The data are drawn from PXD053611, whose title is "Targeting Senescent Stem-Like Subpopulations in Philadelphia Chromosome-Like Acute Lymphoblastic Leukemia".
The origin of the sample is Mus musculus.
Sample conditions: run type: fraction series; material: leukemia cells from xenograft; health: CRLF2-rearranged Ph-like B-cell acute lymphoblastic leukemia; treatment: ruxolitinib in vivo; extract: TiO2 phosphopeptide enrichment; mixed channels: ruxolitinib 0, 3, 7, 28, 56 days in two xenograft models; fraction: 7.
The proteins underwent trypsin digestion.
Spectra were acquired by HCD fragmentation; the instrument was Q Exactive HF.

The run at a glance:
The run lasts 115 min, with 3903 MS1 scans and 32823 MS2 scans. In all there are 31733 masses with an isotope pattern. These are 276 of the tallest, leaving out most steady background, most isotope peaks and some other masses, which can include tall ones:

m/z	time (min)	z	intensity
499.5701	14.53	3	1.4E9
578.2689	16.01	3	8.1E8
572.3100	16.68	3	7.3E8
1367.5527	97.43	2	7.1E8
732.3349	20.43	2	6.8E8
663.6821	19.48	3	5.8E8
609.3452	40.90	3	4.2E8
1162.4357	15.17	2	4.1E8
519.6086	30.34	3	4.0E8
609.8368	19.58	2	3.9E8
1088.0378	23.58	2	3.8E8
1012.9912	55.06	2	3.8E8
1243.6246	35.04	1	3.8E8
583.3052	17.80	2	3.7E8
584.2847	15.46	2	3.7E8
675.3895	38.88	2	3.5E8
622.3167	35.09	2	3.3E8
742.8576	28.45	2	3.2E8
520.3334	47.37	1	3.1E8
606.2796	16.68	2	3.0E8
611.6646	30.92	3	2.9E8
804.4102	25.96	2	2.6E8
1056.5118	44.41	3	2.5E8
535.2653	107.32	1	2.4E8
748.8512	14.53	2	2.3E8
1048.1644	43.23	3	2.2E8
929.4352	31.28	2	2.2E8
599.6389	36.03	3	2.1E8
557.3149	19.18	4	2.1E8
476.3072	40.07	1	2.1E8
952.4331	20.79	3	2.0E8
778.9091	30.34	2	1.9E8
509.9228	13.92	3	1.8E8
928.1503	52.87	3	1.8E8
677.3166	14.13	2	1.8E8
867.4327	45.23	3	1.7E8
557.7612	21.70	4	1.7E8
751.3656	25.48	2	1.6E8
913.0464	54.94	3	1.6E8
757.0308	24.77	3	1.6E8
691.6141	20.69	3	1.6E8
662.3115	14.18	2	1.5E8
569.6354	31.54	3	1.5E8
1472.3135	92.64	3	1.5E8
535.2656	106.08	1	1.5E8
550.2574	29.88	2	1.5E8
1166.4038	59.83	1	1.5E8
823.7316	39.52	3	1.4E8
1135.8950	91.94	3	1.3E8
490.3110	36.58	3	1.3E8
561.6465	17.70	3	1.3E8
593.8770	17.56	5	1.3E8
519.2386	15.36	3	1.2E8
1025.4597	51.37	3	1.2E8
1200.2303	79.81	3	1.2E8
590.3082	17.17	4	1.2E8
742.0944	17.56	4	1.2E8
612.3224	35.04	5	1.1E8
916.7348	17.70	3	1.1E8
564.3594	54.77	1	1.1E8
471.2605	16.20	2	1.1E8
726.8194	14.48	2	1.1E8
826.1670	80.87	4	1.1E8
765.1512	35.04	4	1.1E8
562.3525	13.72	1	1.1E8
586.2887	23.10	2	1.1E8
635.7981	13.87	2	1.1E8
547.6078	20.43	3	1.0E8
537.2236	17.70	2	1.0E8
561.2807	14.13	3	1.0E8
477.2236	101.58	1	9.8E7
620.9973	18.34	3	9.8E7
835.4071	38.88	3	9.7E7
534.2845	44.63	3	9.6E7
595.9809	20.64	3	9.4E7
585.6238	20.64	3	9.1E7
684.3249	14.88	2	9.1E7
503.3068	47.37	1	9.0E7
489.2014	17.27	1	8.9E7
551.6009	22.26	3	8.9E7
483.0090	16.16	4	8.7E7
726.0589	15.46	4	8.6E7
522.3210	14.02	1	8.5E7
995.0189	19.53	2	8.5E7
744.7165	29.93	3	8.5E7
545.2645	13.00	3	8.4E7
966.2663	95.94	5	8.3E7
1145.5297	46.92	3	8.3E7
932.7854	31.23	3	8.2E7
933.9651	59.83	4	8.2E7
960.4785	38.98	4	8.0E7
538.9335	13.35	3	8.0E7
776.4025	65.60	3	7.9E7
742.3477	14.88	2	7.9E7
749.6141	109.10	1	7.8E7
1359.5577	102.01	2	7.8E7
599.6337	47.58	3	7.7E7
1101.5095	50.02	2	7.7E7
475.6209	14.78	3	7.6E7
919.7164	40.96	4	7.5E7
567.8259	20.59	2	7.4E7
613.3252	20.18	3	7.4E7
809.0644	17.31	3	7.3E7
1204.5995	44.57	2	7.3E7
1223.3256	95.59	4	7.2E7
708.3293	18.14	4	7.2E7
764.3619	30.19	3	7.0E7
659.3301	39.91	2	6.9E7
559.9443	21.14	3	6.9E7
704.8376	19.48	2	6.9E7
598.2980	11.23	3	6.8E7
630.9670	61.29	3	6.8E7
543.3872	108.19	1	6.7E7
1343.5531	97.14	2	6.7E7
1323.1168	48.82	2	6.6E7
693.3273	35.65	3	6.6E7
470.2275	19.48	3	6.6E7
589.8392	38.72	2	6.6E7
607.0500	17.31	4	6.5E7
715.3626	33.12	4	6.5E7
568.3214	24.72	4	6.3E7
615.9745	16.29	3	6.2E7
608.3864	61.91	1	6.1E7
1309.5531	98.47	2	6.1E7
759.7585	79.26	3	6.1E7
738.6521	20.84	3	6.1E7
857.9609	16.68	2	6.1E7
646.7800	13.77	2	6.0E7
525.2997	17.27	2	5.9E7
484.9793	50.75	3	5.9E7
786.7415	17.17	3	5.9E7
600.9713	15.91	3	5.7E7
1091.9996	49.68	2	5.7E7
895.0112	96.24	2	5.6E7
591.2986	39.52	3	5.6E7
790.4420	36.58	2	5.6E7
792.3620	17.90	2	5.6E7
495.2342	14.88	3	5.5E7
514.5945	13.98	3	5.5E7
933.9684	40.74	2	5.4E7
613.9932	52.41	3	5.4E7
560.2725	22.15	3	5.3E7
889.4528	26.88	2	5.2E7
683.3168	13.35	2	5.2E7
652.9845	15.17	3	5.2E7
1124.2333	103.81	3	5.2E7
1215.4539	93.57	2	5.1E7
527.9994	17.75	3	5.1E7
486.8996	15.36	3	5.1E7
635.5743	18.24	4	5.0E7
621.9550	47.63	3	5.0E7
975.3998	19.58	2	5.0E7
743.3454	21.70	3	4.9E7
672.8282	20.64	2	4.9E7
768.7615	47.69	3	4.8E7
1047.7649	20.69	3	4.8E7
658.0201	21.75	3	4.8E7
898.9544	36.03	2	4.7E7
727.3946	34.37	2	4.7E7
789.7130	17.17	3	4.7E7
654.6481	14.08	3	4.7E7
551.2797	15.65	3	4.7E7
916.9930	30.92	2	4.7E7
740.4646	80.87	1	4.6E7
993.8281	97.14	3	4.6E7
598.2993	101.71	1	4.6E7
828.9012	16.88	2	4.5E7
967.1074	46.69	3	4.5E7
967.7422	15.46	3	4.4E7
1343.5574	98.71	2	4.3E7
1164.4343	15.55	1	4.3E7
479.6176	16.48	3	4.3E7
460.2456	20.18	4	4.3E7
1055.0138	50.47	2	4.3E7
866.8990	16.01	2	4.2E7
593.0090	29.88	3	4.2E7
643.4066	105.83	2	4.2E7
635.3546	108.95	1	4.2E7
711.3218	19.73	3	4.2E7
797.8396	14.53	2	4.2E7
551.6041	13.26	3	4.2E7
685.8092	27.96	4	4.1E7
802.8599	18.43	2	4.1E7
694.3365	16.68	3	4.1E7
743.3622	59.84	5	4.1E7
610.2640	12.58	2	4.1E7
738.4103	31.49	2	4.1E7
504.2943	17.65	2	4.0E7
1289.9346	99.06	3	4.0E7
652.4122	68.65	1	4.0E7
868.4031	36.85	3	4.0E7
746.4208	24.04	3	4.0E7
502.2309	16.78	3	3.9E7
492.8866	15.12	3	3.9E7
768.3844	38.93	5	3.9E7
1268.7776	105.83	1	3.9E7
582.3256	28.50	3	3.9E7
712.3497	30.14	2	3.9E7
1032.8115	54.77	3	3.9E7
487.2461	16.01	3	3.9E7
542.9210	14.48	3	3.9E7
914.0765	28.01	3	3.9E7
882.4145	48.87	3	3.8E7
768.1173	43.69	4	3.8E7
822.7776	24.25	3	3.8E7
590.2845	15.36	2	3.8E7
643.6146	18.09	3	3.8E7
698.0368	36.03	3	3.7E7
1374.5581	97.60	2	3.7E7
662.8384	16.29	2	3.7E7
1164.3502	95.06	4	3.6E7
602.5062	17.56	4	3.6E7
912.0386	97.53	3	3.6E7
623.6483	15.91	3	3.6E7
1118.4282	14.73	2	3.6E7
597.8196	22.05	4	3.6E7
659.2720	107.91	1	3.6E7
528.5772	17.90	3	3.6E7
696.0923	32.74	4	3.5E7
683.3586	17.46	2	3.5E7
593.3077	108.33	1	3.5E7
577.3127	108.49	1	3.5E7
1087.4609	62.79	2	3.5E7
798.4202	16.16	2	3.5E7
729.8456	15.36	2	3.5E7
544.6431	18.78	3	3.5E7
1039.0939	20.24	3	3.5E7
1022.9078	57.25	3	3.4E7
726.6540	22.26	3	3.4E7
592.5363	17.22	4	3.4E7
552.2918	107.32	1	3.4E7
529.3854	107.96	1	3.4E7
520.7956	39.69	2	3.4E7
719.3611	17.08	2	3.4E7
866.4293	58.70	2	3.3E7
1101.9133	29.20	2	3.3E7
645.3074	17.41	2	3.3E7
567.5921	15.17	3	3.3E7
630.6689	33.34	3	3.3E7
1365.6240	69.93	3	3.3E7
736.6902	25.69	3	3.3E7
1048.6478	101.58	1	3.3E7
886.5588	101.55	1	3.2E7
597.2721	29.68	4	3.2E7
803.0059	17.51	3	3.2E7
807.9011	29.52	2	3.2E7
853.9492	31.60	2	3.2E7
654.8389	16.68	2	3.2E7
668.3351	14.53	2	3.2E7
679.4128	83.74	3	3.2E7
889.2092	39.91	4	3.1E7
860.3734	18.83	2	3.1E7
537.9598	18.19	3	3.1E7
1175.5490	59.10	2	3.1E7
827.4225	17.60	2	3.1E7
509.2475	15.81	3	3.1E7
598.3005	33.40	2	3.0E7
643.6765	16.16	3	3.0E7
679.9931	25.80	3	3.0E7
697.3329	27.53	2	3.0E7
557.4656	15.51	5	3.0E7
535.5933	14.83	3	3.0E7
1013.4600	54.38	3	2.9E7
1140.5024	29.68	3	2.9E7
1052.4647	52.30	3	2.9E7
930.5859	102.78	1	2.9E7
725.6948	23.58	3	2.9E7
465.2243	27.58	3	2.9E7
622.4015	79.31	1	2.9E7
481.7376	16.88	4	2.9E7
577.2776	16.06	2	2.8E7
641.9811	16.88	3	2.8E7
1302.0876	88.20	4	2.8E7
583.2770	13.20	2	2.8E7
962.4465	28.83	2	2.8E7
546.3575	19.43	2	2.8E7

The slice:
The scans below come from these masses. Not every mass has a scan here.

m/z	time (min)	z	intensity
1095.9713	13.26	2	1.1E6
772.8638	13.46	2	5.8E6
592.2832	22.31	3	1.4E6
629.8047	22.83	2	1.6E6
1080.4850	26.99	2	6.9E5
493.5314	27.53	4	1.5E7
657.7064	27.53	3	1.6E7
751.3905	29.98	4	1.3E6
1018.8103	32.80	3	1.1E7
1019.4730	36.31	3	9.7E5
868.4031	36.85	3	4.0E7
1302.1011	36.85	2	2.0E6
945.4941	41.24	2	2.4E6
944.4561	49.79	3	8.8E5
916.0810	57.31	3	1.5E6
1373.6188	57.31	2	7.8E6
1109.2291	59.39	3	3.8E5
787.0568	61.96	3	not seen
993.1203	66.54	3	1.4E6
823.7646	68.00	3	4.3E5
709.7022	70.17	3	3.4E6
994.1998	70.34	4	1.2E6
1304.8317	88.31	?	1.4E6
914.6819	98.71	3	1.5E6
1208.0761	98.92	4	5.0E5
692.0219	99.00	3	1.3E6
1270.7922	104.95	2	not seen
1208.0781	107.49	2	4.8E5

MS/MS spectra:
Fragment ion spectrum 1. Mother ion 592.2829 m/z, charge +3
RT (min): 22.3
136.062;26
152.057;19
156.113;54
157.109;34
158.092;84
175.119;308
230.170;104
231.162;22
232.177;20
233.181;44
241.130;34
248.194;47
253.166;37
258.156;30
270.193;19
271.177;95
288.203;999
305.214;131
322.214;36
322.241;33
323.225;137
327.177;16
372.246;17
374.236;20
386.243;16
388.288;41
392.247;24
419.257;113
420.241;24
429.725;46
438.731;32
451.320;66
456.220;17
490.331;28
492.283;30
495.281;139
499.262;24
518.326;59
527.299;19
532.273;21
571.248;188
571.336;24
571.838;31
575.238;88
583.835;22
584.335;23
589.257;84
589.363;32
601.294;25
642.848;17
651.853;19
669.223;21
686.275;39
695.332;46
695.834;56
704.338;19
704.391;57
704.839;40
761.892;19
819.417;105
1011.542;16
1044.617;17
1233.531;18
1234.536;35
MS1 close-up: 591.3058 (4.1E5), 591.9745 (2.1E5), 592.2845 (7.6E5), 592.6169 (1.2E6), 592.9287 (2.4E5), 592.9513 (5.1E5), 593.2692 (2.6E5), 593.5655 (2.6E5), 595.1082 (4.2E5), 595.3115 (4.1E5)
Peak identities: 175.119 -> y1, 288.203 -> y2, 532.273 -> y4, 419.257 -> b1, 518.326 -> b2, 589.363 -> b3, 704.391 -> b4, 819.417 -> b5, 157.109 -> y1-H2O, 158.092 -> y1-NH3, 270.193 -> y2-H2O, 271.177 -> y2-NH3, 601.294 -> y5-H3PO4, 429.725 -> y7-H3PO4 2+, 695.332 -> b10-H3PO4 2+, 490.331 -> a2, 258.156 -> internal TR, 305.214 -> tag ion, 695.834 -> b10-H3PO4 2+ 13C
Match: [TMTpro]-NVADDTRS[Phospho]EDLR
P(correct): 0.90
Alternative assignments: [TMTpro]-NVADDT[Phospho]RSEDLR (0.10)
Too few site-determining ions to place the modification firmly.

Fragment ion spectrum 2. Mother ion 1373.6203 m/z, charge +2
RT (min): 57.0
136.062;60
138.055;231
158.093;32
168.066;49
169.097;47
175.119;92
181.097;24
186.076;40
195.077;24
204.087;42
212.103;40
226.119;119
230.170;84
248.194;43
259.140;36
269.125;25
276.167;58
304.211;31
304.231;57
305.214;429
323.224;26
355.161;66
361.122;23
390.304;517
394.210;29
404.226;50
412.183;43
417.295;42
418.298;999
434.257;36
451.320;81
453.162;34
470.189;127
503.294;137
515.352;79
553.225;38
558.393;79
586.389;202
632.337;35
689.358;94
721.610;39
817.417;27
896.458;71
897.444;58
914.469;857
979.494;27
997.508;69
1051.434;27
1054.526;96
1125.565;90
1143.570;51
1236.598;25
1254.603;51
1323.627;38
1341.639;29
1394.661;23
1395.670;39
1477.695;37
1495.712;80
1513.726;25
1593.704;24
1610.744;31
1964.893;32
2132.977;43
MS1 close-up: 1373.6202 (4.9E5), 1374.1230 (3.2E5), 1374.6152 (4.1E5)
Peak identities: 175.119 -> y1, 276.167 -> y2, 404.226 -> y3, 503.294 -> y4, 632.337 -> y5, 689.358 -> y6, 817.417 -> y7, 914.469 -> y8, 418.298 -> b1, 515.352 -> b2, 586.389 -> b3, 1394.661 -> b10, 158.093 -> y1-NH3, 259.140 -> y2-NH3, 896.458 -> y8-H2O, 897.444 -> y8-NH3, 997.508 -> y9-H3PO4, 1054.526 -> y10-H3PO4, 1125.565 -> y11-H3PO4, 1254.603 -> y12-H3PO4, 1341.639 -> y13-H3PO4, 1593.704 -> y15-H3PO4, 390.304 -> a1, 558.393 -> a3, 169.097 -> internal PA, 226.119 -> internal PQ, 355.161 -> internal PQE, 394.210 -> internal PAPQ, 412.183 -> internal PQGE, 470.189 -> internal PQED, 305.214 -> tag ion
Match: [TMTpro]-LPAPQEDT[Phospho]ASEAGT[Phospho]PQGEVQTR
P(correct): 0.95

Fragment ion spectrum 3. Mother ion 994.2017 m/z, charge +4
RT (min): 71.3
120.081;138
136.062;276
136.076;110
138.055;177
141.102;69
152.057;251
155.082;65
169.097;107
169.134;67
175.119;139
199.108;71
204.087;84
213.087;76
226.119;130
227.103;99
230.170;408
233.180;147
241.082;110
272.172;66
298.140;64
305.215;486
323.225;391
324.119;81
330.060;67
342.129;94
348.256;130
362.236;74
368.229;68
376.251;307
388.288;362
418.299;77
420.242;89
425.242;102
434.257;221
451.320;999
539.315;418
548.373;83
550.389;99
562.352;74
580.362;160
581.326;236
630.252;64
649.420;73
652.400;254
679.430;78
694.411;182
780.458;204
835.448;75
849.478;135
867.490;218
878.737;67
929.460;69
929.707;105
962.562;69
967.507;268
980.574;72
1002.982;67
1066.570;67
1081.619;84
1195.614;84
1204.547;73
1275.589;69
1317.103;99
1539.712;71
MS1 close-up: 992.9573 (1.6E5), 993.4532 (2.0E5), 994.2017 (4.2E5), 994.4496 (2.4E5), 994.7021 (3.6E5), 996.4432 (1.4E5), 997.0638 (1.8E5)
Peak identities: 451.320 -> y1, 580.362 -> y2, 1204.547 -> y7, 376.251 -> b1, 539.315 -> b2, 652.400 -> b3, 780.458 -> b4, 867.490 -> b5, 980.574 -> b6, 1081.619 -> b7, 562.352 -> y2-H2O, 835.448 -> y5-H3PO4, 849.478 -> b5-H2O, 962.562 -> b6-H2O, 348.256 -> a1, 136.076 -> immonium Y, 305.215 -> tag ion
Match: [TMTpro]-AYLQSITPQGYS[Phospho]DSEERESM[Oxidation]PRDGES[Phospho]EK[TMTpro]
P(correct): 0.20
Alternative assignments: [TMTpro]-AYLQSITPQGYSDSEERES[Phospho]M[Oxidation]PRDGES[Phospho]EK[TMTpro] (0.15); [TMTpro]-AYLQSITPQGYSDS[Phospho]EERESM[Oxidation]PRDGES[Phospho]EK[TMTpro] (0.15); [TMTpro]-AYLQSITPQGY[Phospho]SDSEERESM[Oxidation]PRDGES[Phospho]EK[TMTpro] (0.15)
Too few site-determining ions to place the modification firmly.

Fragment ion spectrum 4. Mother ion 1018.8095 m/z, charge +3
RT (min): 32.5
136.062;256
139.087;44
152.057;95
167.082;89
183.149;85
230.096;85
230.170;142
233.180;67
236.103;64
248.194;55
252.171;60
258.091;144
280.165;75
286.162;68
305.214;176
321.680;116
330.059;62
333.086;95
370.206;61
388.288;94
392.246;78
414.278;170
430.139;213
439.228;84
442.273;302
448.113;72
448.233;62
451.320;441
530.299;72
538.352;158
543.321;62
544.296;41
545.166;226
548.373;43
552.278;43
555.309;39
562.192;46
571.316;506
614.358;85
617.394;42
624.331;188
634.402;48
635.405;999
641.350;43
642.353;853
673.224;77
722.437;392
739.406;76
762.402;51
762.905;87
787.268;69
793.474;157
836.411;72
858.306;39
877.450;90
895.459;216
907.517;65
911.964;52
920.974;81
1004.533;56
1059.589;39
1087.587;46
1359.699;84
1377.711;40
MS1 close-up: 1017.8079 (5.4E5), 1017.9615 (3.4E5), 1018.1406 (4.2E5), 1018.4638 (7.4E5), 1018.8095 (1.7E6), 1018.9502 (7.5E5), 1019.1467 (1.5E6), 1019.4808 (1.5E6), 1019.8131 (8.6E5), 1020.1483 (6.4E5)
Peak identities: 451.320 -> y1, 538.352 -> y2, 635.405 -> y3, 722.437 -> y4, 793.474 -> y5, 907.517 -> y6, 442.273 -> b1, 571.316 -> b2, 286.162 -> b2 2+, 642.353 -> b3, 321.680 -> b3 2+, 739.406 -> b4, 370.206 -> b4 2+, 617.394 -> y3-H2O, 895.459 -> b6-H3PO4, 448.233 -> b6-H3PO4 2+, 1377.711 -> b11-H3PO4, 414.278 -> a1, 543.321 -> a2, 614.358 -> a3, 230.096 -> internal PC[Carbamidomethyl]-CO, 258.091 -> internal PC[Carbamidomethyl], 333.086 -> internal C[Carbamidomethyl]GD, 430.139 -> internal PC[Carbamidomethyl]GD, 448.113 -> internal C[Carbamidomethyl]GDD, 545.166 -> internal PC[Carbamidomethyl]GDD, 673.224 -> internal PC[Carbamidomethyl]GDDQ, 305.214 -> tag ion
Match: [TMTpro]-HEAPSS[Phospho]PLSGQPC[Carbamidomethyl]GDDQNASPSK[TMTpro]
P(correct): 0.80
Alternative assignments: [TMTpro]-HEAPS[Phospho]SPLSGQPC[Carbamidomethyl]GDDQNASPSK[TMTpro] (0.15)
Too few site-determining ions to place the modification firmly.

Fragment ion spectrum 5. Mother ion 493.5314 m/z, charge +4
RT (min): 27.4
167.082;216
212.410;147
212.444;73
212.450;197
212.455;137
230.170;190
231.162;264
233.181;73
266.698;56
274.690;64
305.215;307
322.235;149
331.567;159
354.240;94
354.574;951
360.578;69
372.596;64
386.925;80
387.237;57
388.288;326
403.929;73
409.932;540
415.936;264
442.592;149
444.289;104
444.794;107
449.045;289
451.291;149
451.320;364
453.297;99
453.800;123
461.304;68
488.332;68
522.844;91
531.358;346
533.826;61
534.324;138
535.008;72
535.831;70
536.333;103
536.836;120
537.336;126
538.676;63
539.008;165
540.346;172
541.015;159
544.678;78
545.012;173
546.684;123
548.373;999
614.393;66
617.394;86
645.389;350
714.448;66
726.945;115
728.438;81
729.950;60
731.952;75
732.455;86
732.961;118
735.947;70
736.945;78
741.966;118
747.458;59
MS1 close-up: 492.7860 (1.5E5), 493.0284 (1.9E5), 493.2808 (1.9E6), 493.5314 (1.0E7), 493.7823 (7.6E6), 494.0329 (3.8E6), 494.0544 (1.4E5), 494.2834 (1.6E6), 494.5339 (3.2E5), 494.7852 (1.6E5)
Peak identities: 451.320 -> y1, 548.373 -> y2, 274.690 -> y2 2+, 231.162 -> b1 2+, 331.567 -> b3 3+, 387.237 -> b4 3+, 617.394 -> y3-H3PO4, 714.448 -> y4-H3PO4, 488.332 -> b3-NH3 2+, 531.358 -> b4-H3PO4 2+, 305.215 -> tag ion
Match: [TMTpro]-RVK[TMTpro]S[Phospho]PS[Phospho]PK[TMTpro]
P(correct): 0.99

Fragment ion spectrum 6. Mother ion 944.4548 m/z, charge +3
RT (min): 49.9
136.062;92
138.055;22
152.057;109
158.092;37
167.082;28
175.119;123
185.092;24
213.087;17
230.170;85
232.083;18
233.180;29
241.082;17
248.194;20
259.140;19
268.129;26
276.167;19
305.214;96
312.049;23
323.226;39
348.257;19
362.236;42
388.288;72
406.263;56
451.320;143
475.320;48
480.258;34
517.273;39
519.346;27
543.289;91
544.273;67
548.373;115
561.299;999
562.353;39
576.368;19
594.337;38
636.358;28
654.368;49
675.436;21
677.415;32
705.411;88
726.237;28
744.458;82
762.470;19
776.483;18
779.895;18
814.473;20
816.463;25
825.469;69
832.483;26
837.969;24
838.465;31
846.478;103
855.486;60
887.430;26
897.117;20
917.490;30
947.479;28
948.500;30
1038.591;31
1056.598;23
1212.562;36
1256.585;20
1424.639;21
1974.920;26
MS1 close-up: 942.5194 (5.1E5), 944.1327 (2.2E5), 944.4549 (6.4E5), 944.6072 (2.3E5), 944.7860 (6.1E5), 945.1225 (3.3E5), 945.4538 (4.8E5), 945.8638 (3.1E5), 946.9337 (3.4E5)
Peak identities: 175.119 -> y1, 276.167 -> y2, 561.299 -> y5, 947.479 -> y9, 406.263 -> b1, 519.346 -> b2, 576.368 -> b3, 705.411 -> b4, 917.490 -> b6, 158.092 -> y1-NH3, 259.140 -> y2-NH3, 543.289 -> y5-H2O, 544.273 -> y5-NH3, 779.895 -> b12-H3PO4 2+, 548.373 -> a3, 677.415 -> a4, 167.082 -> internal PS-H2O, 185.092 -> internal PS, 213.087 -> internal PD, 305.214 -> tag ion
Match: [TMTpro]-TLGEPDNNRSTS[Phospho]VELTGDPSTTR
P(correct): 0.45
Alternative assignments: [TMTpro]-TLGEPDNNRS[Phospho]TSVELTGDPSTTR (0.30); [TMTpro]-TLGEPDNNRST[Phospho]SVELTGDPSTTR (0.15)
Too few site-determining ions to place the modification firmly.

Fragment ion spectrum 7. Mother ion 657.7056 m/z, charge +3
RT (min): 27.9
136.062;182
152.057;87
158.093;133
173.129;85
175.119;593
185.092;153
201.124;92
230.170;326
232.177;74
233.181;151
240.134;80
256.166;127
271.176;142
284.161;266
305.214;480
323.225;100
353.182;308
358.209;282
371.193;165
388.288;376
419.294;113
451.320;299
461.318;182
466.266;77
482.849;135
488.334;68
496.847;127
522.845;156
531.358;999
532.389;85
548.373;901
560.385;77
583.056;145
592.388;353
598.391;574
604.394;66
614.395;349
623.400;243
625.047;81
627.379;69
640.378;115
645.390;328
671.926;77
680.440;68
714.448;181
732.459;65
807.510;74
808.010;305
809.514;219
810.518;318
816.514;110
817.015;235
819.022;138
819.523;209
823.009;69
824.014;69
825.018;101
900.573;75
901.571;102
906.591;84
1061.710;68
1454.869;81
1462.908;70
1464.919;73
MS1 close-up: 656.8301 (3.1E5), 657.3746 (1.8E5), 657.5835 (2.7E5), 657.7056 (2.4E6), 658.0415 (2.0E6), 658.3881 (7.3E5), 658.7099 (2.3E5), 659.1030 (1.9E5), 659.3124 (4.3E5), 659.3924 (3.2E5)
Peak identities: 451.320 -> y1, 548.373 -> y2, 461.318 -> b1, 560.385 -> b2, 496.847 -> b3 2+, 714.448 -> y4-H3PO4, 488.334 -> b3-NH3 2+, 1061.710 -> b4-H3PO4, 531.358 -> b4-H3PO4 2+, 532.389 -> a2, 625.047 -> parent-H3PO4 3+, 305.214 -> tag ion
Match: [TMTpro]-RVK[TMTpro]S[Phospho]PS[Phospho]PK[TMTpro]
P(correct): 0.99

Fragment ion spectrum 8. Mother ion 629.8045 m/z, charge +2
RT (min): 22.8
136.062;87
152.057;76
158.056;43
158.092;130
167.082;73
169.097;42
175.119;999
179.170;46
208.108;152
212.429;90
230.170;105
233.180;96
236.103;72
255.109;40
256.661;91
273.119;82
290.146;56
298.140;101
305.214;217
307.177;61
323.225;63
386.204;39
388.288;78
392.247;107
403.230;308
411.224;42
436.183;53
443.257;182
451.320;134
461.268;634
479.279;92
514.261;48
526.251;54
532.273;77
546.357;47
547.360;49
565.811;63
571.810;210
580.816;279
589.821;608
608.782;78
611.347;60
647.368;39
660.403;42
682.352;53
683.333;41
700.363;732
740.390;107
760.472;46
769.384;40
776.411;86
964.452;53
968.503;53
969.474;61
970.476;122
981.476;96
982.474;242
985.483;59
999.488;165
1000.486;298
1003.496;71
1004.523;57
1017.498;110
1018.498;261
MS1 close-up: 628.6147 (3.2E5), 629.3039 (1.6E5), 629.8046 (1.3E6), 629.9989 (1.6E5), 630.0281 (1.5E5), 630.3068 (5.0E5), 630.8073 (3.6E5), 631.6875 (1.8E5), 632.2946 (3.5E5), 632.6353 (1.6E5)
Peak identities: 175.119 -> y1, 290.146 -> y2, 403.230 -> y3, 700.363 -> y6, 392.247 -> b1, 158.092 -> y1-NH3, 273.119 -> y2-NH3, 386.204 -> y3-NH3, 682.352 -> y6-H2O, 683.333 -> y6-NH3, 769.384 -> y7-H3PO4, 461.268 -> b2-H3PO4, 580.816 -> parent-H3PO4 2+, 298.140 -> internal PEA, 411.224 -> internal PEAI, 526.251 -> internal PEAID, 305.214 -> tag ion
Match: [TMTpro]-SS[Phospho]PEAIDR
P(correct): 0.55

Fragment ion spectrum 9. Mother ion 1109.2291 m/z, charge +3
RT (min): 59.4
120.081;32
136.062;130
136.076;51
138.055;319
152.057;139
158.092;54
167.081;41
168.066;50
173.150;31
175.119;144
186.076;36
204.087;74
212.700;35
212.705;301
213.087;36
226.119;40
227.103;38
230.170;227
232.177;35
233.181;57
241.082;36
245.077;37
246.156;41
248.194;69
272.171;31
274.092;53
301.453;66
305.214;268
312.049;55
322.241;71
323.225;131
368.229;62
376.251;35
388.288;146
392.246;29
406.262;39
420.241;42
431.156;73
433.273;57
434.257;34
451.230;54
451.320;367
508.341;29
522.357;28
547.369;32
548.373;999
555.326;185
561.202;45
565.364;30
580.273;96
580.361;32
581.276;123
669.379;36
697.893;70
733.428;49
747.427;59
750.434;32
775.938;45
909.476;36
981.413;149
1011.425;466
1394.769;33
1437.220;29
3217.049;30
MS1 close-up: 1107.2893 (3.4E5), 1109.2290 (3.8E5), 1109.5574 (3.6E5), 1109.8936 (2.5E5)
Peak identities: 451.320 -> y1, 548.373 -> y2, 750.434 -> y4, 433.273 -> b1, 555.326 -> b4 2+, 669.379 -> b6 2+, 1394.769 -> b7, 697.893 -> b7 2+, 747.427 -> b8 2+, 775.938 -> b9 2+, 305.214 -> tag ion
Match: [TMTpro]-QK[TMTpro]EDVEGVGTSDGEGAAGLS[Phospho]SDPK[TMTpro]
P(correct): 0.60
Alternative assignments: [TMTpro]-QK[TMTpro]EDVEGVGTS[Phospho]DGEGAAGLSSDPK[TMTpro] (0.20); [TMTpro]-QK[TMTpro]EDVEGVGT[Phospho]SDGEGAAGLSSDPK[TMTpro] (0.10)
Too few site-determining ions to place the modification firmly.

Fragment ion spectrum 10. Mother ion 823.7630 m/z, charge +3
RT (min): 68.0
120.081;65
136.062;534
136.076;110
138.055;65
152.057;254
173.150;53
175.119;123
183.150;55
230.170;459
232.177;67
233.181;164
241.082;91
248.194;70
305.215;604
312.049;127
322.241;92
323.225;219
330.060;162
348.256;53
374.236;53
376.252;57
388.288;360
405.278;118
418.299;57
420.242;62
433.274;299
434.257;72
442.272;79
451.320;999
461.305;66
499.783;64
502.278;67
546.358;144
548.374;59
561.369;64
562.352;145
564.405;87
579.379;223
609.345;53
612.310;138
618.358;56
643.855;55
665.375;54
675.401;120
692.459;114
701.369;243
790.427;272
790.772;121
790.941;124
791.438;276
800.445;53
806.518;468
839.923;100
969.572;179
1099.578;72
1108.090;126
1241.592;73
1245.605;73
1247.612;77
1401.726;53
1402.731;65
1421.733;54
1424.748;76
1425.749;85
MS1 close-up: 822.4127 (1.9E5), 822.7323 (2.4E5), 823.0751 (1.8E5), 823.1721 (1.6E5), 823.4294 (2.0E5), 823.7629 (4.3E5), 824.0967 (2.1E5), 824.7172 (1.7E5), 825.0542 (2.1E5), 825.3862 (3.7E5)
Peak identities: 451.320 -> y1, 579.379 -> y2, 692.459 -> y3, 969.572 -> y5, 839.923 -> y11 2+, 433.274 -> b1, 546.358 -> b2, 675.401 -> b3, 790.427 -> b4, 502.278 -> b6 2+, 609.345 -> b8 2+, 561.369 -> y2-H2O, 562.352 -> y2-NH3, 790.941 -> y11-H3PO4 2+, 643.855 -> b9-H3PO4 2+, 1401.726 -> b10-H3PO4, 701.369 -> b10-H3PO4 2+, 405.278 -> a1, 790.772 -> parent-H3PO4 3+, 136.076 -> immonium Y, 305.215 -> tag ion, 791.438 -> y11-H3PO4 2+ 13C, 1402.731 -> b10-H3PO4 13C
Match: [TMTpro]-QLEDGRTLS[Phospho]DYNIQK[TMTpro] via the M+1 peak
P(correct): 0.90
Alternative assignments: [TMTpro]-QLEDGRT[Phospho]LSDYNIQK[TMTpro] via the M+1 peak (0.05)
Too few site-determining ions to place the modification firmly.

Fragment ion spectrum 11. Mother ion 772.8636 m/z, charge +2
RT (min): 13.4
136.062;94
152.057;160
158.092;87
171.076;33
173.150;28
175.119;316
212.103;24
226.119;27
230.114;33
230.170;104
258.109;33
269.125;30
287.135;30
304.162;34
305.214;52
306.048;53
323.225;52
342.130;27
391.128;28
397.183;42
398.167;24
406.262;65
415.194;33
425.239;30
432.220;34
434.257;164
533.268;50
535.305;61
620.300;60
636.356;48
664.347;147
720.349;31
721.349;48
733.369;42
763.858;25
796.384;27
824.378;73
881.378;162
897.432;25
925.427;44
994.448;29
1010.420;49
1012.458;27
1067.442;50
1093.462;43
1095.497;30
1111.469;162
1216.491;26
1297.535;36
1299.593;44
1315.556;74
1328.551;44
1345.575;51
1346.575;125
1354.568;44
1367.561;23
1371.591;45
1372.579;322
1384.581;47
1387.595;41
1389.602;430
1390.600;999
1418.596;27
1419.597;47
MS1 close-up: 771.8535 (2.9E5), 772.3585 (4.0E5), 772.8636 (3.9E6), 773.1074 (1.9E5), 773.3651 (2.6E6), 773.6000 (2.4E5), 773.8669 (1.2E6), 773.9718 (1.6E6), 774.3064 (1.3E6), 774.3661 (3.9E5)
Peak identities: 175.119 -> y1, 304.162 -> y2, 432.220 -> y3, 533.268 -> y4, 620.300 -> y5, 721.349 -> y6, 881.378 -> y7, 1010.420 -> y8, 1111.469 -> y9, 434.257 -> b1, 535.305 -> b2, 664.347 -> b3, 824.378 -> b4, 925.427 -> b5, 1012.458 -> b6, 158.092 -> y1-NH3, 287.135 -> y2-NH3, 415.194 -> y3-NH3, 1093.462 -> y9-H2O, 994.448 -> b6-H2O, 1095.497 -> b7-H2O, 406.262 -> a1, 636.356 -> a3, 796.384 -> a4, 897.432 -> a5, 763.858 -> parent-H2O 2+, 391.128 -> internal TEC[Carbamidomethyl], 305.214 -> tag ion
Match: [TMTpro]-ETEC[Carbamidomethyl]TSTQER
P(correct): 0.99

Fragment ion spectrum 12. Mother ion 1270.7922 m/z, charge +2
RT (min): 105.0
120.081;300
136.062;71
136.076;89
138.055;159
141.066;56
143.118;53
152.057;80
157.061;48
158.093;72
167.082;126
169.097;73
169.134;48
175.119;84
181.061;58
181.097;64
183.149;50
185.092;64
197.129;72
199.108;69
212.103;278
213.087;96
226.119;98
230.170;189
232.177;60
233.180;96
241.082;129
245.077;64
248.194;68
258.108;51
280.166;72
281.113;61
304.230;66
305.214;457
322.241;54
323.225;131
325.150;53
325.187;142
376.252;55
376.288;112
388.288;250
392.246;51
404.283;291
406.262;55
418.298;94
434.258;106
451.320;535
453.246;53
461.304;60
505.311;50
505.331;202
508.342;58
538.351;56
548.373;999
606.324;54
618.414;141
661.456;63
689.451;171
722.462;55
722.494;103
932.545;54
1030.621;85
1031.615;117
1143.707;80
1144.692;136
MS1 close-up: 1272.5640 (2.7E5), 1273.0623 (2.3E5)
Peak identities: 451.320 -> y1, 548.373 -> y2, 661.456 -> y3, 404.283 -> b1, 505.331 -> b2, 618.414 -> b3, 689.451 -> b4, 932.545 -> b7, 1031.615 -> b8, 1144.692 -> b9, 376.288 -> a1, 258.108 -> internal AQ[Deamidated]G, 325.187 -> internal LPN, 453.246 -> internal PNIQ, 305.214 -> tag ion
Match: [TMTpro]-VTIAQ[Deamidated]GGVLPNIQAVLLPK[TMTpro]
P(correct): 0.60
Alternative assignments: [TMTpro]-VTIAQGGVLPNIQAVLLPK[TMTpro] via the M+1 peak (0.20); [TMTpro]-VTIAQGGVLPNIQ[Deamidated]AVLLPK[TMTpro] (0.10)

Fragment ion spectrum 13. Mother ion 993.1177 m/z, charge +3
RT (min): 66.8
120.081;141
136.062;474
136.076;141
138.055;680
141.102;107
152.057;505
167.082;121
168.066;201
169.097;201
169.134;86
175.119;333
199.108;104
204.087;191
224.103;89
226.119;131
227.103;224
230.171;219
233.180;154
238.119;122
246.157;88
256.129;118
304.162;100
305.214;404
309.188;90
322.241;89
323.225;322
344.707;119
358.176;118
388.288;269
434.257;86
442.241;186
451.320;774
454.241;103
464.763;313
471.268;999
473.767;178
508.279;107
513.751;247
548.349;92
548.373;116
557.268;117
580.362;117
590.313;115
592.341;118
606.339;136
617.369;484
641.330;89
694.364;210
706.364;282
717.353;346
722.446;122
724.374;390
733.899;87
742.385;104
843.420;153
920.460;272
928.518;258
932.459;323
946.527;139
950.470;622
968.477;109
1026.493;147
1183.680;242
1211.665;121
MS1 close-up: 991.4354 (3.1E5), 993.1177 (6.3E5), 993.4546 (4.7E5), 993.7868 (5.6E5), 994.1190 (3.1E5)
Peak identities: 175.119 -> y1, 246.157 -> y2, 471.268 -> y5, 548.349 -> b2, 358.176 -> b3 2+, 1026.493 -> b6, 513.751 -> b6 2+, 557.268 -> b7 2+, 454.241 -> y5-NH3, 724.374 -> y8-H3PO4, 950.470 -> y10-H3PO4, 617.369 -> b3-H3PO4, 309.188 -> b3-H3PO4 2+, 928.518 -> b6-H3PO4, 464.763 -> b6-H3PO4 2+, 508.279 -> b7-H3PO4 2+, 1211.665 -> b9-H3PO4, 606.339 -> b9-H3PO4 2+, 733.899 -> b12-H3PO4 2+, 226.119 -> internal PGA, 238.119 -> internal PAS-H2O, 256.129 -> internal PAS, 120.081 -> immonium F, 305.214 -> tag ion
Match: [TMTpro]-SRS[Phospho]PVDSPVPASM[Oxidation]FAPEPSS[Phospho]PGAAR
P(correct): 0.70
Alternative assignments: [TMTpro]-SRS[Phospho]PVDSPVPASM[Oxidation]FAPEPS[Phospho]SPGAAR (0.15)
Too few site-determining ions to place the modification firmly.

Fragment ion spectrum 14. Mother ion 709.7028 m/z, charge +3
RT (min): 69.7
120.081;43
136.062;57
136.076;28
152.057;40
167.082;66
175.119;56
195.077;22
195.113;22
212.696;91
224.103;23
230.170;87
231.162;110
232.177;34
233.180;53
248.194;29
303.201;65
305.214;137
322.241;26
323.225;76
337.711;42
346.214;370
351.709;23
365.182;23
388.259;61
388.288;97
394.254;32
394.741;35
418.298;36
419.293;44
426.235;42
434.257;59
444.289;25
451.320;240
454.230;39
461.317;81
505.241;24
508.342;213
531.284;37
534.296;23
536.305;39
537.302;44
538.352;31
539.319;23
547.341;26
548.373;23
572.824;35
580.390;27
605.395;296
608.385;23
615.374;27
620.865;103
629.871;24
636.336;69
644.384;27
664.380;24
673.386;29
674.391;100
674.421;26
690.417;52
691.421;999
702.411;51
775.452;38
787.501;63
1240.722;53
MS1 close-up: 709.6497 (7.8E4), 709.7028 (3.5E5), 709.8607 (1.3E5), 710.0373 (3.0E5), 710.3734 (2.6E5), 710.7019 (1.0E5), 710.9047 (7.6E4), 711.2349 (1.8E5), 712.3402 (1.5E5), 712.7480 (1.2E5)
Peak identities: 451.320 -> y1, 508.342 -> y2, 605.395 -> y3, 303.201 -> y3 2+, 461.317 -> b1, 231.162 -> b1 2+, 608.385 -> b2, 674.421 -> y4-H3PO4, 337.711 -> y4-H3PO4 2+, 787.501 -> y5-H3PO4, 394.254 -> y5-H3PO4 2+, 1240.722 -> y10-H3PO4, 620.865 -> y10-H3PO4 2+, 691.421 -> b3-H3PO4, 346.214 -> b3-H3PO4 2+, 394.741 -> b4-H3PO4 2+, 537.302 -> b7-H3PO4 2+, 572.824 -> b8-H3PO4 2+, 580.390 -> a2, 195.113 -> internal PP, 454.230 -> internal PPSTA, 120.081 -> immonium F, 305.214 -> tag ion
Match: [TMTpro]-RFT[Phospho]PPSTALS[Phospho]PGK[TMTpro]
P(correct): 0.99

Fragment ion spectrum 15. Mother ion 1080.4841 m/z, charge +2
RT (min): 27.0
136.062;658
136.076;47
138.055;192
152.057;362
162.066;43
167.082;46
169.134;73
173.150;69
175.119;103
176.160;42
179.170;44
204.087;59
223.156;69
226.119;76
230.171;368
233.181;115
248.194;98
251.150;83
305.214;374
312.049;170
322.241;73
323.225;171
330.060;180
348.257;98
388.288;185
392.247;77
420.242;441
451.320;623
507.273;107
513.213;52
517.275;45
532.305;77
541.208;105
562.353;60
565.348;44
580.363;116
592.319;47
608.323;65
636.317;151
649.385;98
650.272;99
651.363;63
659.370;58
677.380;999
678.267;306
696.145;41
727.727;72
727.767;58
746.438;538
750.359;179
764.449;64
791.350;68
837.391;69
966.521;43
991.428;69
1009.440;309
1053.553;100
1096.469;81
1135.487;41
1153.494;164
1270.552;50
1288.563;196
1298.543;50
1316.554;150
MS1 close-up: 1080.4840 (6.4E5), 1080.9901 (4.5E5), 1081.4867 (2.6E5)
Peak identities: 451.320 -> y1, 580.363 -> y2, 420.242 -> b1, 507.273 -> b2, 636.317 -> b3, 750.359 -> b4, 837.391 -> b5, 1009.440 -> b7, 1096.469 -> b8, 1153.494 -> b9, 1316.554 -> b10, 562.353 -> y2-H2O, 649.385 -> y3-H3PO4, 746.438 -> y4-H3PO4, 966.521 -> y6-H3PO4, 1053.553 -> y7-H3PO4, 991.428 -> b7-H2O, 1135.487 -> b9-H2O, 1298.543 -> b10-H2O, 392.247 -> a1, 608.323 -> a3, 1288.563 -> a10, 136.076 -> immonium Y, 305.214 -> tag ion
Match: [TMTpro]-DSENSGDSGYPS[Phospho]EK[TMTpro]
P(correct): 0.99

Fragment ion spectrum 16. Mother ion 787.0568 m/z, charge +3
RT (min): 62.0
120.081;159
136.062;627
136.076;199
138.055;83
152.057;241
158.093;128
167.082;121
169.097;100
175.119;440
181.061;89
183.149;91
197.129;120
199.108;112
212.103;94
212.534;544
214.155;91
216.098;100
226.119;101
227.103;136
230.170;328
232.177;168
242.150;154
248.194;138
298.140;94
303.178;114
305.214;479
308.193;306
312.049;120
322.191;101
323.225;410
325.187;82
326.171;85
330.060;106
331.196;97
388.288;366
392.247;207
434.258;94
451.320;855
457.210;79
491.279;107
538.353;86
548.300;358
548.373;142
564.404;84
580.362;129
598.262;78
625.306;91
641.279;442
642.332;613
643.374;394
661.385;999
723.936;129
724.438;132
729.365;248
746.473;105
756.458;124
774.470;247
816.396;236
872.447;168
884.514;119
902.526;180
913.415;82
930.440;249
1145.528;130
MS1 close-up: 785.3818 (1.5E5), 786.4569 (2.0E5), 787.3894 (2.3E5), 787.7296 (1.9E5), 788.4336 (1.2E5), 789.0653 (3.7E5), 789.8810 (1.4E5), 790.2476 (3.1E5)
Peak identities: 175.119 -> y1, 303.178 -> y2, 642.332 -> y5, 729.365 -> y6, 816.396 -> y7, 930.440 -> y8, 1145.528 -> y10, 392.247 -> b1, 872.447 -> b5, 158.093 -> y1-NH3, 625.306 -> y5-NH3, 913.415 -> y8-NH3, 457.210 -> y8-NH3 2+, 548.300 -> b3-H3PO4, 661.385 -> b4-H3PO4, 774.470 -> b5-H3PO4, 902.526 -> b6-H3PO4, 305.214 -> tag ion
Match: [TMTpro]-SSS[Phospho]LIQLTSQNSSPNQQR
P(correct): 0.60
Alternative assignments: [TMTpro]-SS[Phospho]SLIQLTSQNSSPNQQR (0.35)
Too few site-determining ions to place the modification firmly.

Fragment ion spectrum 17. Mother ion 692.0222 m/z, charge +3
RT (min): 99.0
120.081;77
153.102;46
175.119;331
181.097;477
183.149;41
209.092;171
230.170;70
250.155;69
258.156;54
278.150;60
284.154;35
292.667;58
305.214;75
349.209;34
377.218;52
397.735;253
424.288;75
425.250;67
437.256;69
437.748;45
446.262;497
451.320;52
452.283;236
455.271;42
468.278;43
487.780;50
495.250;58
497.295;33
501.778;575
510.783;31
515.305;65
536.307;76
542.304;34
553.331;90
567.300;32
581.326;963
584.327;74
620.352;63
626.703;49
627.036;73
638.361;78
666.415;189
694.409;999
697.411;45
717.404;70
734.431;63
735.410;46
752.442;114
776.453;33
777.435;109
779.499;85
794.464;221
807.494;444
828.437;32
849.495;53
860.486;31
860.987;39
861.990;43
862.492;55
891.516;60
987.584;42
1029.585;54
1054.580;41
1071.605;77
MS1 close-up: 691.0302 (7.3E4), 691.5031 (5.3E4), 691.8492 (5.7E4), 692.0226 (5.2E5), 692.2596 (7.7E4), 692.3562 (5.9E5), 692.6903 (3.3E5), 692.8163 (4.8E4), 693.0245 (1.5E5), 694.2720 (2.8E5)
Peak identities: 175.119 -> y1, 515.305 -> y4, 258.156 -> y4 2+, 495.250 -> y8 2+, 452.283 -> b1, 581.326 -> b2, 694.409 -> b3, 807.494 -> b4, 497.295 -> y4-H2O, 584.327 -> y5-H3PO4, 292.667 -> y5-H3PO4 2+, 697.411 -> y6-H3PO4, 349.209 -> y6-H3PO4 2+, 794.464 -> y7-H3PO4, 397.735 -> y7-H3PO4 2+, 891.516 -> y8-H3PO4, 446.262 -> y8-H3PO4 2+, 987.584 -> b6-H3PO4, 424.288 -> a1, 553.331 -> a2, 666.415 -> a3, 779.499 -> a4, 120.081 -> immonium F, 305.214 -> tag ion
Match: [TMTpro]-FELLPT[Phospho]PPLS[Phospho]PSRR
P(correct): 0.98

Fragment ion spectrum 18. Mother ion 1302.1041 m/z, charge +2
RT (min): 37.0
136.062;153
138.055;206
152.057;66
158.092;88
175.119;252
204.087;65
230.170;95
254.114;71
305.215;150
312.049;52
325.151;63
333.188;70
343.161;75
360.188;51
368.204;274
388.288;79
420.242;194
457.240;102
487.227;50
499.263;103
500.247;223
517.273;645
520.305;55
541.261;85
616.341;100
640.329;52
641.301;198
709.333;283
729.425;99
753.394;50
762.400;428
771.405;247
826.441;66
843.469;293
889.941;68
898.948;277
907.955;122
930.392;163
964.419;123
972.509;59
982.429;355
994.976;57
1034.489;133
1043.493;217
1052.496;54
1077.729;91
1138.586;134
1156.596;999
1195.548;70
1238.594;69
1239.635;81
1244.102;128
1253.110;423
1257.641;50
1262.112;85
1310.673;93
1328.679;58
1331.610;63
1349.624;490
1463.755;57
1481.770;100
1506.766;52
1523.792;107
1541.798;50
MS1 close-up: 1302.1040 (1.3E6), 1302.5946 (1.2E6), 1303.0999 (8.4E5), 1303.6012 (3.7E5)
Peak identities: 175.119 -> y1, 333.188 -> y3, 517.273 -> y5, 616.341 -> y6, 729.425 -> y7, 843.469 -> y8, 972.509 -> y9, 1156.596 -> y11, 420.242 -> b1, 709.333 -> b4, 982.429 -> b7, 1195.548 -> b9, 158.092 -> y1-NH3, 499.263 -> y5-H2O, 500.247 -> y5-NH3, 826.441 -> y8-NH3, 1138.586 -> y11-H2O, 1239.635 -> y12-H3PO4, 1310.673 -> y13-H3PO4, 1523.792 -> y15-H3PO4, 762.400 -> y15-H3PO4 2+, 898.948 -> y18-H3PO4 2+, 964.419 -> b7-H2O, 1349.624 -> b11-H3PO4, 994.976 -> b17-H3PO4 2+, 1253.110 -> parent-H3PO4 2+, 343.161 -> internal PSSA, 541.261 -> internal PSENL, 640.329 -> internal PSENLV, 305.215 -> tag ion
Match: [TMTpro]-DSSDSADGRAT[Phospho]PSENLVPSSAR
P(correct): 0.98

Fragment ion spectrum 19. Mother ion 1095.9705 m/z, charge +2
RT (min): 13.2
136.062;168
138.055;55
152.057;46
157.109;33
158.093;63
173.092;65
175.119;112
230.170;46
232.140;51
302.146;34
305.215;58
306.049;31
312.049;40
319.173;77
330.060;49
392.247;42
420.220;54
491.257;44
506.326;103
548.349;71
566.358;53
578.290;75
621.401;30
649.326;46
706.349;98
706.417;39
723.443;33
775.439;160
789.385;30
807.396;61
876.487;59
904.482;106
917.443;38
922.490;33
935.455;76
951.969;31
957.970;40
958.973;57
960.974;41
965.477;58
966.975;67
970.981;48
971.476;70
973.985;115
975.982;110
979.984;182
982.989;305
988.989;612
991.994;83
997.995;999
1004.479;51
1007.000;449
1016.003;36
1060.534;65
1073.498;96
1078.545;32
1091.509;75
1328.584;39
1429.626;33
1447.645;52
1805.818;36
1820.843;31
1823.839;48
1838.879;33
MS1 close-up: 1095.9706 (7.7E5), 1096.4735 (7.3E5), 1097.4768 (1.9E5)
Peak identities: 175.119 -> y1, 232.140 -> y2, 319.173 -> y3, 420.220 -> y4, 491.257 -> y5, 578.290 -> y6, 649.326 -> y7, 706.349 -> y8, 807.396 -> y9, 935.455 -> y10, 392.247 -> b1, 548.349 -> b2, 706.417 -> b4, 157.109 -> y1-H2O, 158.093 -> y1-NH3, 302.146 -> y3-NH3, 789.385 -> y9-H2O, 917.443 -> y10-H2O, 1004.479 -> y11-H3PO4, 1091.509 -> y12-H3PO4, 775.439 -> b5-H3PO4, 904.482 -> b6-H3PO4, 621.401 -> a3, 305.215 -> tag ion
Match: [TMTpro]-SRTGS[Phospho]ESS[Phospho]QTGASATSGR
P(correct): 0.55
Alternative assignments: [TMTpro]-SRTGS[Phospho]ESSQT[Phospho]GASATSGR (0.20); [TMTpro]-SRTGSES[Phospho]S[Phospho]QTGASATSGR (0.10)
Too few site-determining ions to place the modification firmly.

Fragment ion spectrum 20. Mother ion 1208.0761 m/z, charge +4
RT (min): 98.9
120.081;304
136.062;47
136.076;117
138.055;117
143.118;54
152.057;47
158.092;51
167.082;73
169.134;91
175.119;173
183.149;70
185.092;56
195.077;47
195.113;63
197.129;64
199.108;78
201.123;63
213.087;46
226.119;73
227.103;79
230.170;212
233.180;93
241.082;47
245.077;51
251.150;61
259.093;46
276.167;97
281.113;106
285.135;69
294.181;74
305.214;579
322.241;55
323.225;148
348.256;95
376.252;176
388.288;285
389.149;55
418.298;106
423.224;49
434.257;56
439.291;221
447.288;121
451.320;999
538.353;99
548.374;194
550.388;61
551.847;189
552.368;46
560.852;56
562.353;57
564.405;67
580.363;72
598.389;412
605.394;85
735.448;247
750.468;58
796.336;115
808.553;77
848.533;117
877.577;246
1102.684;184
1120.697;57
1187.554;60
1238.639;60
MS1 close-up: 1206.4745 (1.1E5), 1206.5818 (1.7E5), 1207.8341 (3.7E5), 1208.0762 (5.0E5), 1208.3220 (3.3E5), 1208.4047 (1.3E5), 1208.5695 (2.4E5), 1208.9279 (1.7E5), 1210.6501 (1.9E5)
Peak identities: 451.320 -> y1, 598.389 -> y2, 735.448 -> y3, 848.533 -> y4, 376.252 -> b1, 808.553 -> b2, 877.577 -> b3-H3PO4, 439.291 -> b3-H3PO4 2+, 1102.684 -> b5-H3PO4, 551.847 -> b5-H3PO4 2+, 348.256 -> a1, 169.134 -> internal PV-CO, 195.113 -> internal PP, 197.129 -> internal PV, 201.123 -> internal TV, 226.119 -> internal PQ, 241.082 -> internal EE-H2O, 245.077 -> internal ED, 251.150 -> internal LH, 259.093 -> internal EE, 285.135 -> internal HF, 294.181 -> internal PPV, 389.149 -> internal C[Carbamidomethyl]LD, 423.224 -> internal PPVE, 120.081 -> immonium F, 136.076 -> immonium Y, 305.214 -> tag ion
Match: [TMTpro]-AK[TMTpro]S[Phospho]PQPPVEEEDEHFDDTVVC[Carbamidomethyl]LDTYNC[Carbamidomethyl]DLHFK[TMTpro] via the M+2 peak
P(correct): 0.90

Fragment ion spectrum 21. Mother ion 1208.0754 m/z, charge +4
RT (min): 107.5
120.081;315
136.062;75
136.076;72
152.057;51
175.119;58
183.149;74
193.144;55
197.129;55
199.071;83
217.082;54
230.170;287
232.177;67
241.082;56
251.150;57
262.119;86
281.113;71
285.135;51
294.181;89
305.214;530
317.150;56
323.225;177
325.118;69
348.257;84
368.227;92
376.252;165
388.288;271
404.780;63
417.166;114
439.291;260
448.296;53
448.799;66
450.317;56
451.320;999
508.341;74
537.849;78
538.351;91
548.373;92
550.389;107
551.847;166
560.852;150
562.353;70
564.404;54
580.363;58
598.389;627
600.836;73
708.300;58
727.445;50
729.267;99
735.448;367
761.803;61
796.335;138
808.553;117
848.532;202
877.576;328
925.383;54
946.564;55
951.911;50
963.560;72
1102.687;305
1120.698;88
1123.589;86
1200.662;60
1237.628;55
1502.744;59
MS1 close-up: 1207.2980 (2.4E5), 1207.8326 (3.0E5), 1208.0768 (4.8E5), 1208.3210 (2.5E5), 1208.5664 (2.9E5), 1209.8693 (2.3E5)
Peak identities: 451.320 -> y1, 598.389 -> y2, 735.448 -> y3, 368.227 -> y3 2+, 848.532 -> y4, 963.560 -> y5, 1123.589 -> y6, 1237.628 -> y7, 376.252 -> b1, 808.553 -> b2, 404.780 -> b2 2+, 1200.662 -> b5, 600.836 -> b5 2+, 877.576 -> b3-H3PO4, 439.291 -> b3-H3PO4 2+, 1102.687 -> b5-H3PO4, 551.847 -> b5-H3PO4 2+, 348.257 -> a1, 197.129 -> internal PV, 199.071 -> internal DT-H2O, 217.082 -> internal DT, 251.150 -> internal LH, 285.135 -> internal HF, 294.181 -> internal PPV, 120.081 -> immonium F, 136.076 -> immonium Y, 305.214 -> tag ion
Match: [TMTpro]-AK[TMTpro]S[Phospho]PQPPVEEEDEHFDDTVVC[Carbamidomethyl]LDTYNC[Carbamidomethyl]DLHFK[TMTpro] via the M+2 peak
P(correct): 0.90

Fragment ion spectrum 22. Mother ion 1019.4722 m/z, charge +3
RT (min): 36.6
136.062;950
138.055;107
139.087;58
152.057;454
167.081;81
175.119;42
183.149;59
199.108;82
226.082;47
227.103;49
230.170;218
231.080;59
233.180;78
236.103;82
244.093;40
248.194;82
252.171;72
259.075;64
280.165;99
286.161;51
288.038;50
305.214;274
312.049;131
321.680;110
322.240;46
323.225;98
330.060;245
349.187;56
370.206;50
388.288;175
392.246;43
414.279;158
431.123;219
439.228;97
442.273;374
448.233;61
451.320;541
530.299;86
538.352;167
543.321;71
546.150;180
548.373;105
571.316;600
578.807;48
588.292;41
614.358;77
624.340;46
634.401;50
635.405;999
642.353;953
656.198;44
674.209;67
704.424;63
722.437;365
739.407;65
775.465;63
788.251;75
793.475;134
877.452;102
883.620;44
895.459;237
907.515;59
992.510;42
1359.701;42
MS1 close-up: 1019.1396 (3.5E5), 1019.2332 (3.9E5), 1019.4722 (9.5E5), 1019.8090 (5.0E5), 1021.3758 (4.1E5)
Peak identities: 451.320 -> y1, 538.352 -> y2, 635.405 -> y3, 722.437 -> y4, 793.475 -> y5, 907.515 -> y6, 442.273 -> b1, 571.316 -> b2, 286.161 -> b2 2+, 642.353 -> b3, 321.680 -> b3 2+, 739.407 -> b4, 370.206 -> b4 2+, 704.424 -> y4-H2O, 775.465 -> y5-H2O, 624.340 -> b3-H2O, 895.459 -> b6-H3PO4, 448.233 -> b6-H3PO4 2+, 992.510 -> b7-H3PO4, 414.279 -> a1, 543.321 -> a2, 614.358 -> a3, 244.093 -> internal DQ, 305.214 -> tag ion
Match: [TMTpro]-HEAPSS[Phospho]PLSGQPC[Carbamidomethyl]GDDQNASPSK[TMTpro] via the M+2 peak
P(correct): 0.65
Alternative assignments: [TMTpro]-HEAPS[Phospho]SPLSGQPC[Carbamidomethyl]GDDQNASPSK[TMTpro] via the M+2 peak (0.15)
Too few site-determining ions to place the modification firmly.

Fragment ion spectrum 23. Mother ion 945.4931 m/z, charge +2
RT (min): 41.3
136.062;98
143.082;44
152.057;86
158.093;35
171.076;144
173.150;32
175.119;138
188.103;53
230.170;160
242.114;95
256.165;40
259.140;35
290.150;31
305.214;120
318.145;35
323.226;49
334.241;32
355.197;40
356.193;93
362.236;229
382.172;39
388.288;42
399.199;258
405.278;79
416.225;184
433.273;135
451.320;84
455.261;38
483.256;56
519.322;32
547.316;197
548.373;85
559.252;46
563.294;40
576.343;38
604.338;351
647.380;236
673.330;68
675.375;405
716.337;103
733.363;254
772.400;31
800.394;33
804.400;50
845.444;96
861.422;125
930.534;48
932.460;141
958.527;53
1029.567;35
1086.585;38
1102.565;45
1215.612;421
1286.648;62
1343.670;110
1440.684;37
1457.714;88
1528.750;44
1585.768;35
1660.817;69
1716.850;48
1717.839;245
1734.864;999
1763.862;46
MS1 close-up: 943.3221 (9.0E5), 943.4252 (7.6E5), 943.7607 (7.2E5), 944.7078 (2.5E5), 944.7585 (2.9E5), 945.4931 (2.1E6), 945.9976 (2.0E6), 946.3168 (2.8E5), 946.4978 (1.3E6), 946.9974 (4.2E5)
Peak identities: 175.119 -> y1, 416.225 -> y4, 563.294 -> y5, 733.363 -> y7, 804.400 -> y8, 861.422 -> y9, 932.460 -> y10, 1102.565 -> y12, 1215.612 -> y13, 1286.648 -> y14, 1343.670 -> y15, 1457.714 -> y16, 1528.750 -> y17, 362.236 -> b1, 433.273 -> b2, 547.316 -> b3, 604.338 -> b4, 675.375 -> b5, 845.444 -> b7, 958.527 -> b8, 1029.567 -> b9, 1086.585 -> b10, 158.093 -> y1-NH3, 399.199 -> y4-NH3, 716.337 -> y7-NH3, 1440.684 -> y16-NH3, 334.241 -> a1, 405.278 -> a2, 519.322 -> a3, 576.343 -> a4, 647.380 -> a5, 930.534 -> a8, 143.082 -> internal P[Oxidation]G-CO, 171.076 -> internal P[Oxidation]G, 242.114 -> internal GAP[Oxidation], 318.145 -> internal P[Oxidation]GF, 355.197 -> internal AP[Oxidation]GI, 483.256 -> internal P[Oxidation]GIAGA, 559.252 -> internal P[Oxidation]GFP[Oxidation]GA, 305.214 -> tag ion
Match: [TMTpro]-GANGAP[Oxidation]GIAGAP[Oxidation]GFP[Oxidation]GAR
P(correct): 0.75

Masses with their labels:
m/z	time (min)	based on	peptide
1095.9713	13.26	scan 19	[TMTpro]-SRTGS[Phospho]ESS[Phospho]QTGASATSGR (site uncertain)
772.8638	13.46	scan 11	[TMTpro]-ETEC[Carbamidomethyl]TSTQER
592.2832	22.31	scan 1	[TMTpro]-NVADDTRS[Phospho]EDLR (site uncertain)
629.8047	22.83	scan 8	[TMTpro]-SS[Phospho]PEAIDR (uncertain)
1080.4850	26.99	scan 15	[TMTpro]-DSENSGDSGYPS[Phospho]EK[TMTpro]
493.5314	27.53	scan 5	[TMTpro]-RVK[TMTpro]S[Phospho]PS[Phospho]PK[TMTpro]
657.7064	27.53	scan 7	[TMTpro]-RVK[TMTpro]S[Phospho]PS[Phospho]PK[TMTpro]
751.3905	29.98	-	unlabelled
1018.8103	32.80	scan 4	[TMTpro]-HEAPSS[Phospho]PLSGQPC[Carbamidomethyl]GDDQNASPSK[TMTpro] (site uncertain)
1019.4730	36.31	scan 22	[TMTpro]-HEAPSS[Phospho]PLSGQPC[Carbamidomethyl]GDDQNASPSK[TMTpro] via the M+2 peak (site uncertain)
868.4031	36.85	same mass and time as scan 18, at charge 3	[TMTpro]-DSSDSADGRAT[Phospho]PSENLVPSSAR
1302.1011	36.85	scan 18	[TMTpro]-DSSDSADGRAT[Phospho]PSENLVPSSAR
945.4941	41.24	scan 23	[TMTpro]-GANGAP[Oxidation]GIAGAP[Oxidation]GFP[Oxidation]GAR (uncertain)
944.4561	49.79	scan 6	[TMTpro]-TLGEPDNNRSTS[Phospho]VELTGDPSTTR (site uncertain)
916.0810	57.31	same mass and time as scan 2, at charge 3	[TMTpro]-LPAPQEDT[Phospho]ASEAGT[Phospho]PQGEVQTR
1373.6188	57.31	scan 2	[TMTpro]-LPAPQEDT[Phospho]ASEAGT[Phospho]PQGEVQTR
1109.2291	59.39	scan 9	[TMTpro]-QK[TMTpro]EDVEGVGTSDGEGAAGLS[Phospho]SDPK[TMTpro] (site uncertain)
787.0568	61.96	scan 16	[TMTpro]-SSS[Phospho]LIQLTSQNSSPNQQR (site uncertain)
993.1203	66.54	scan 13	[TMTpro]-SRS[Phospho]PVDSPVPASM[Oxidation]FAPEPSS[Phospho]PGAAR (site uncertain)
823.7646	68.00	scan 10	[TMTpro]-QLEDGRTLS[Phospho]DYNIQK[TMTpro] via the M+1 peak (site uncertain)
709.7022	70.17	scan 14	[TMTpro]-RFT[Phospho]PPSTALS[Phospho]PGK[TMTpro]
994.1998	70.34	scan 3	[TMTpro]-AYLQSITPQGYS[Phospho]DSEERESM[Oxidation]PRDGES[Phospho]EK[TMTpro] (only a guess)
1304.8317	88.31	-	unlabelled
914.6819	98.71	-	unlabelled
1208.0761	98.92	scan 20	[TMTpro]-AK[TMTpro]S[Phospho]PQPPVEEEDEHFDDTVVC[Carbamidomethyl]LDTYNC[Carbamidomethyl]DLHFK[TMTpro] via the M+2 peak
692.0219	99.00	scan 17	[TMTpro]-FELLPT[Phospho]PPLS[Phospho]PSRR
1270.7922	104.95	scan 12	[TMTpro]-VTIAQ[Deamidated]GGVLPNIQAVLLPK[TMTpro] (modification uncertain)
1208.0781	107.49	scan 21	[TMTpro]-AK[TMTpro]S[Phospho]PQPPVEEEDEHFDDTVVC[Carbamidomethyl]LDTYNC[Carbamidomethyl]DLHFK[TMTpro] via the M+2 peak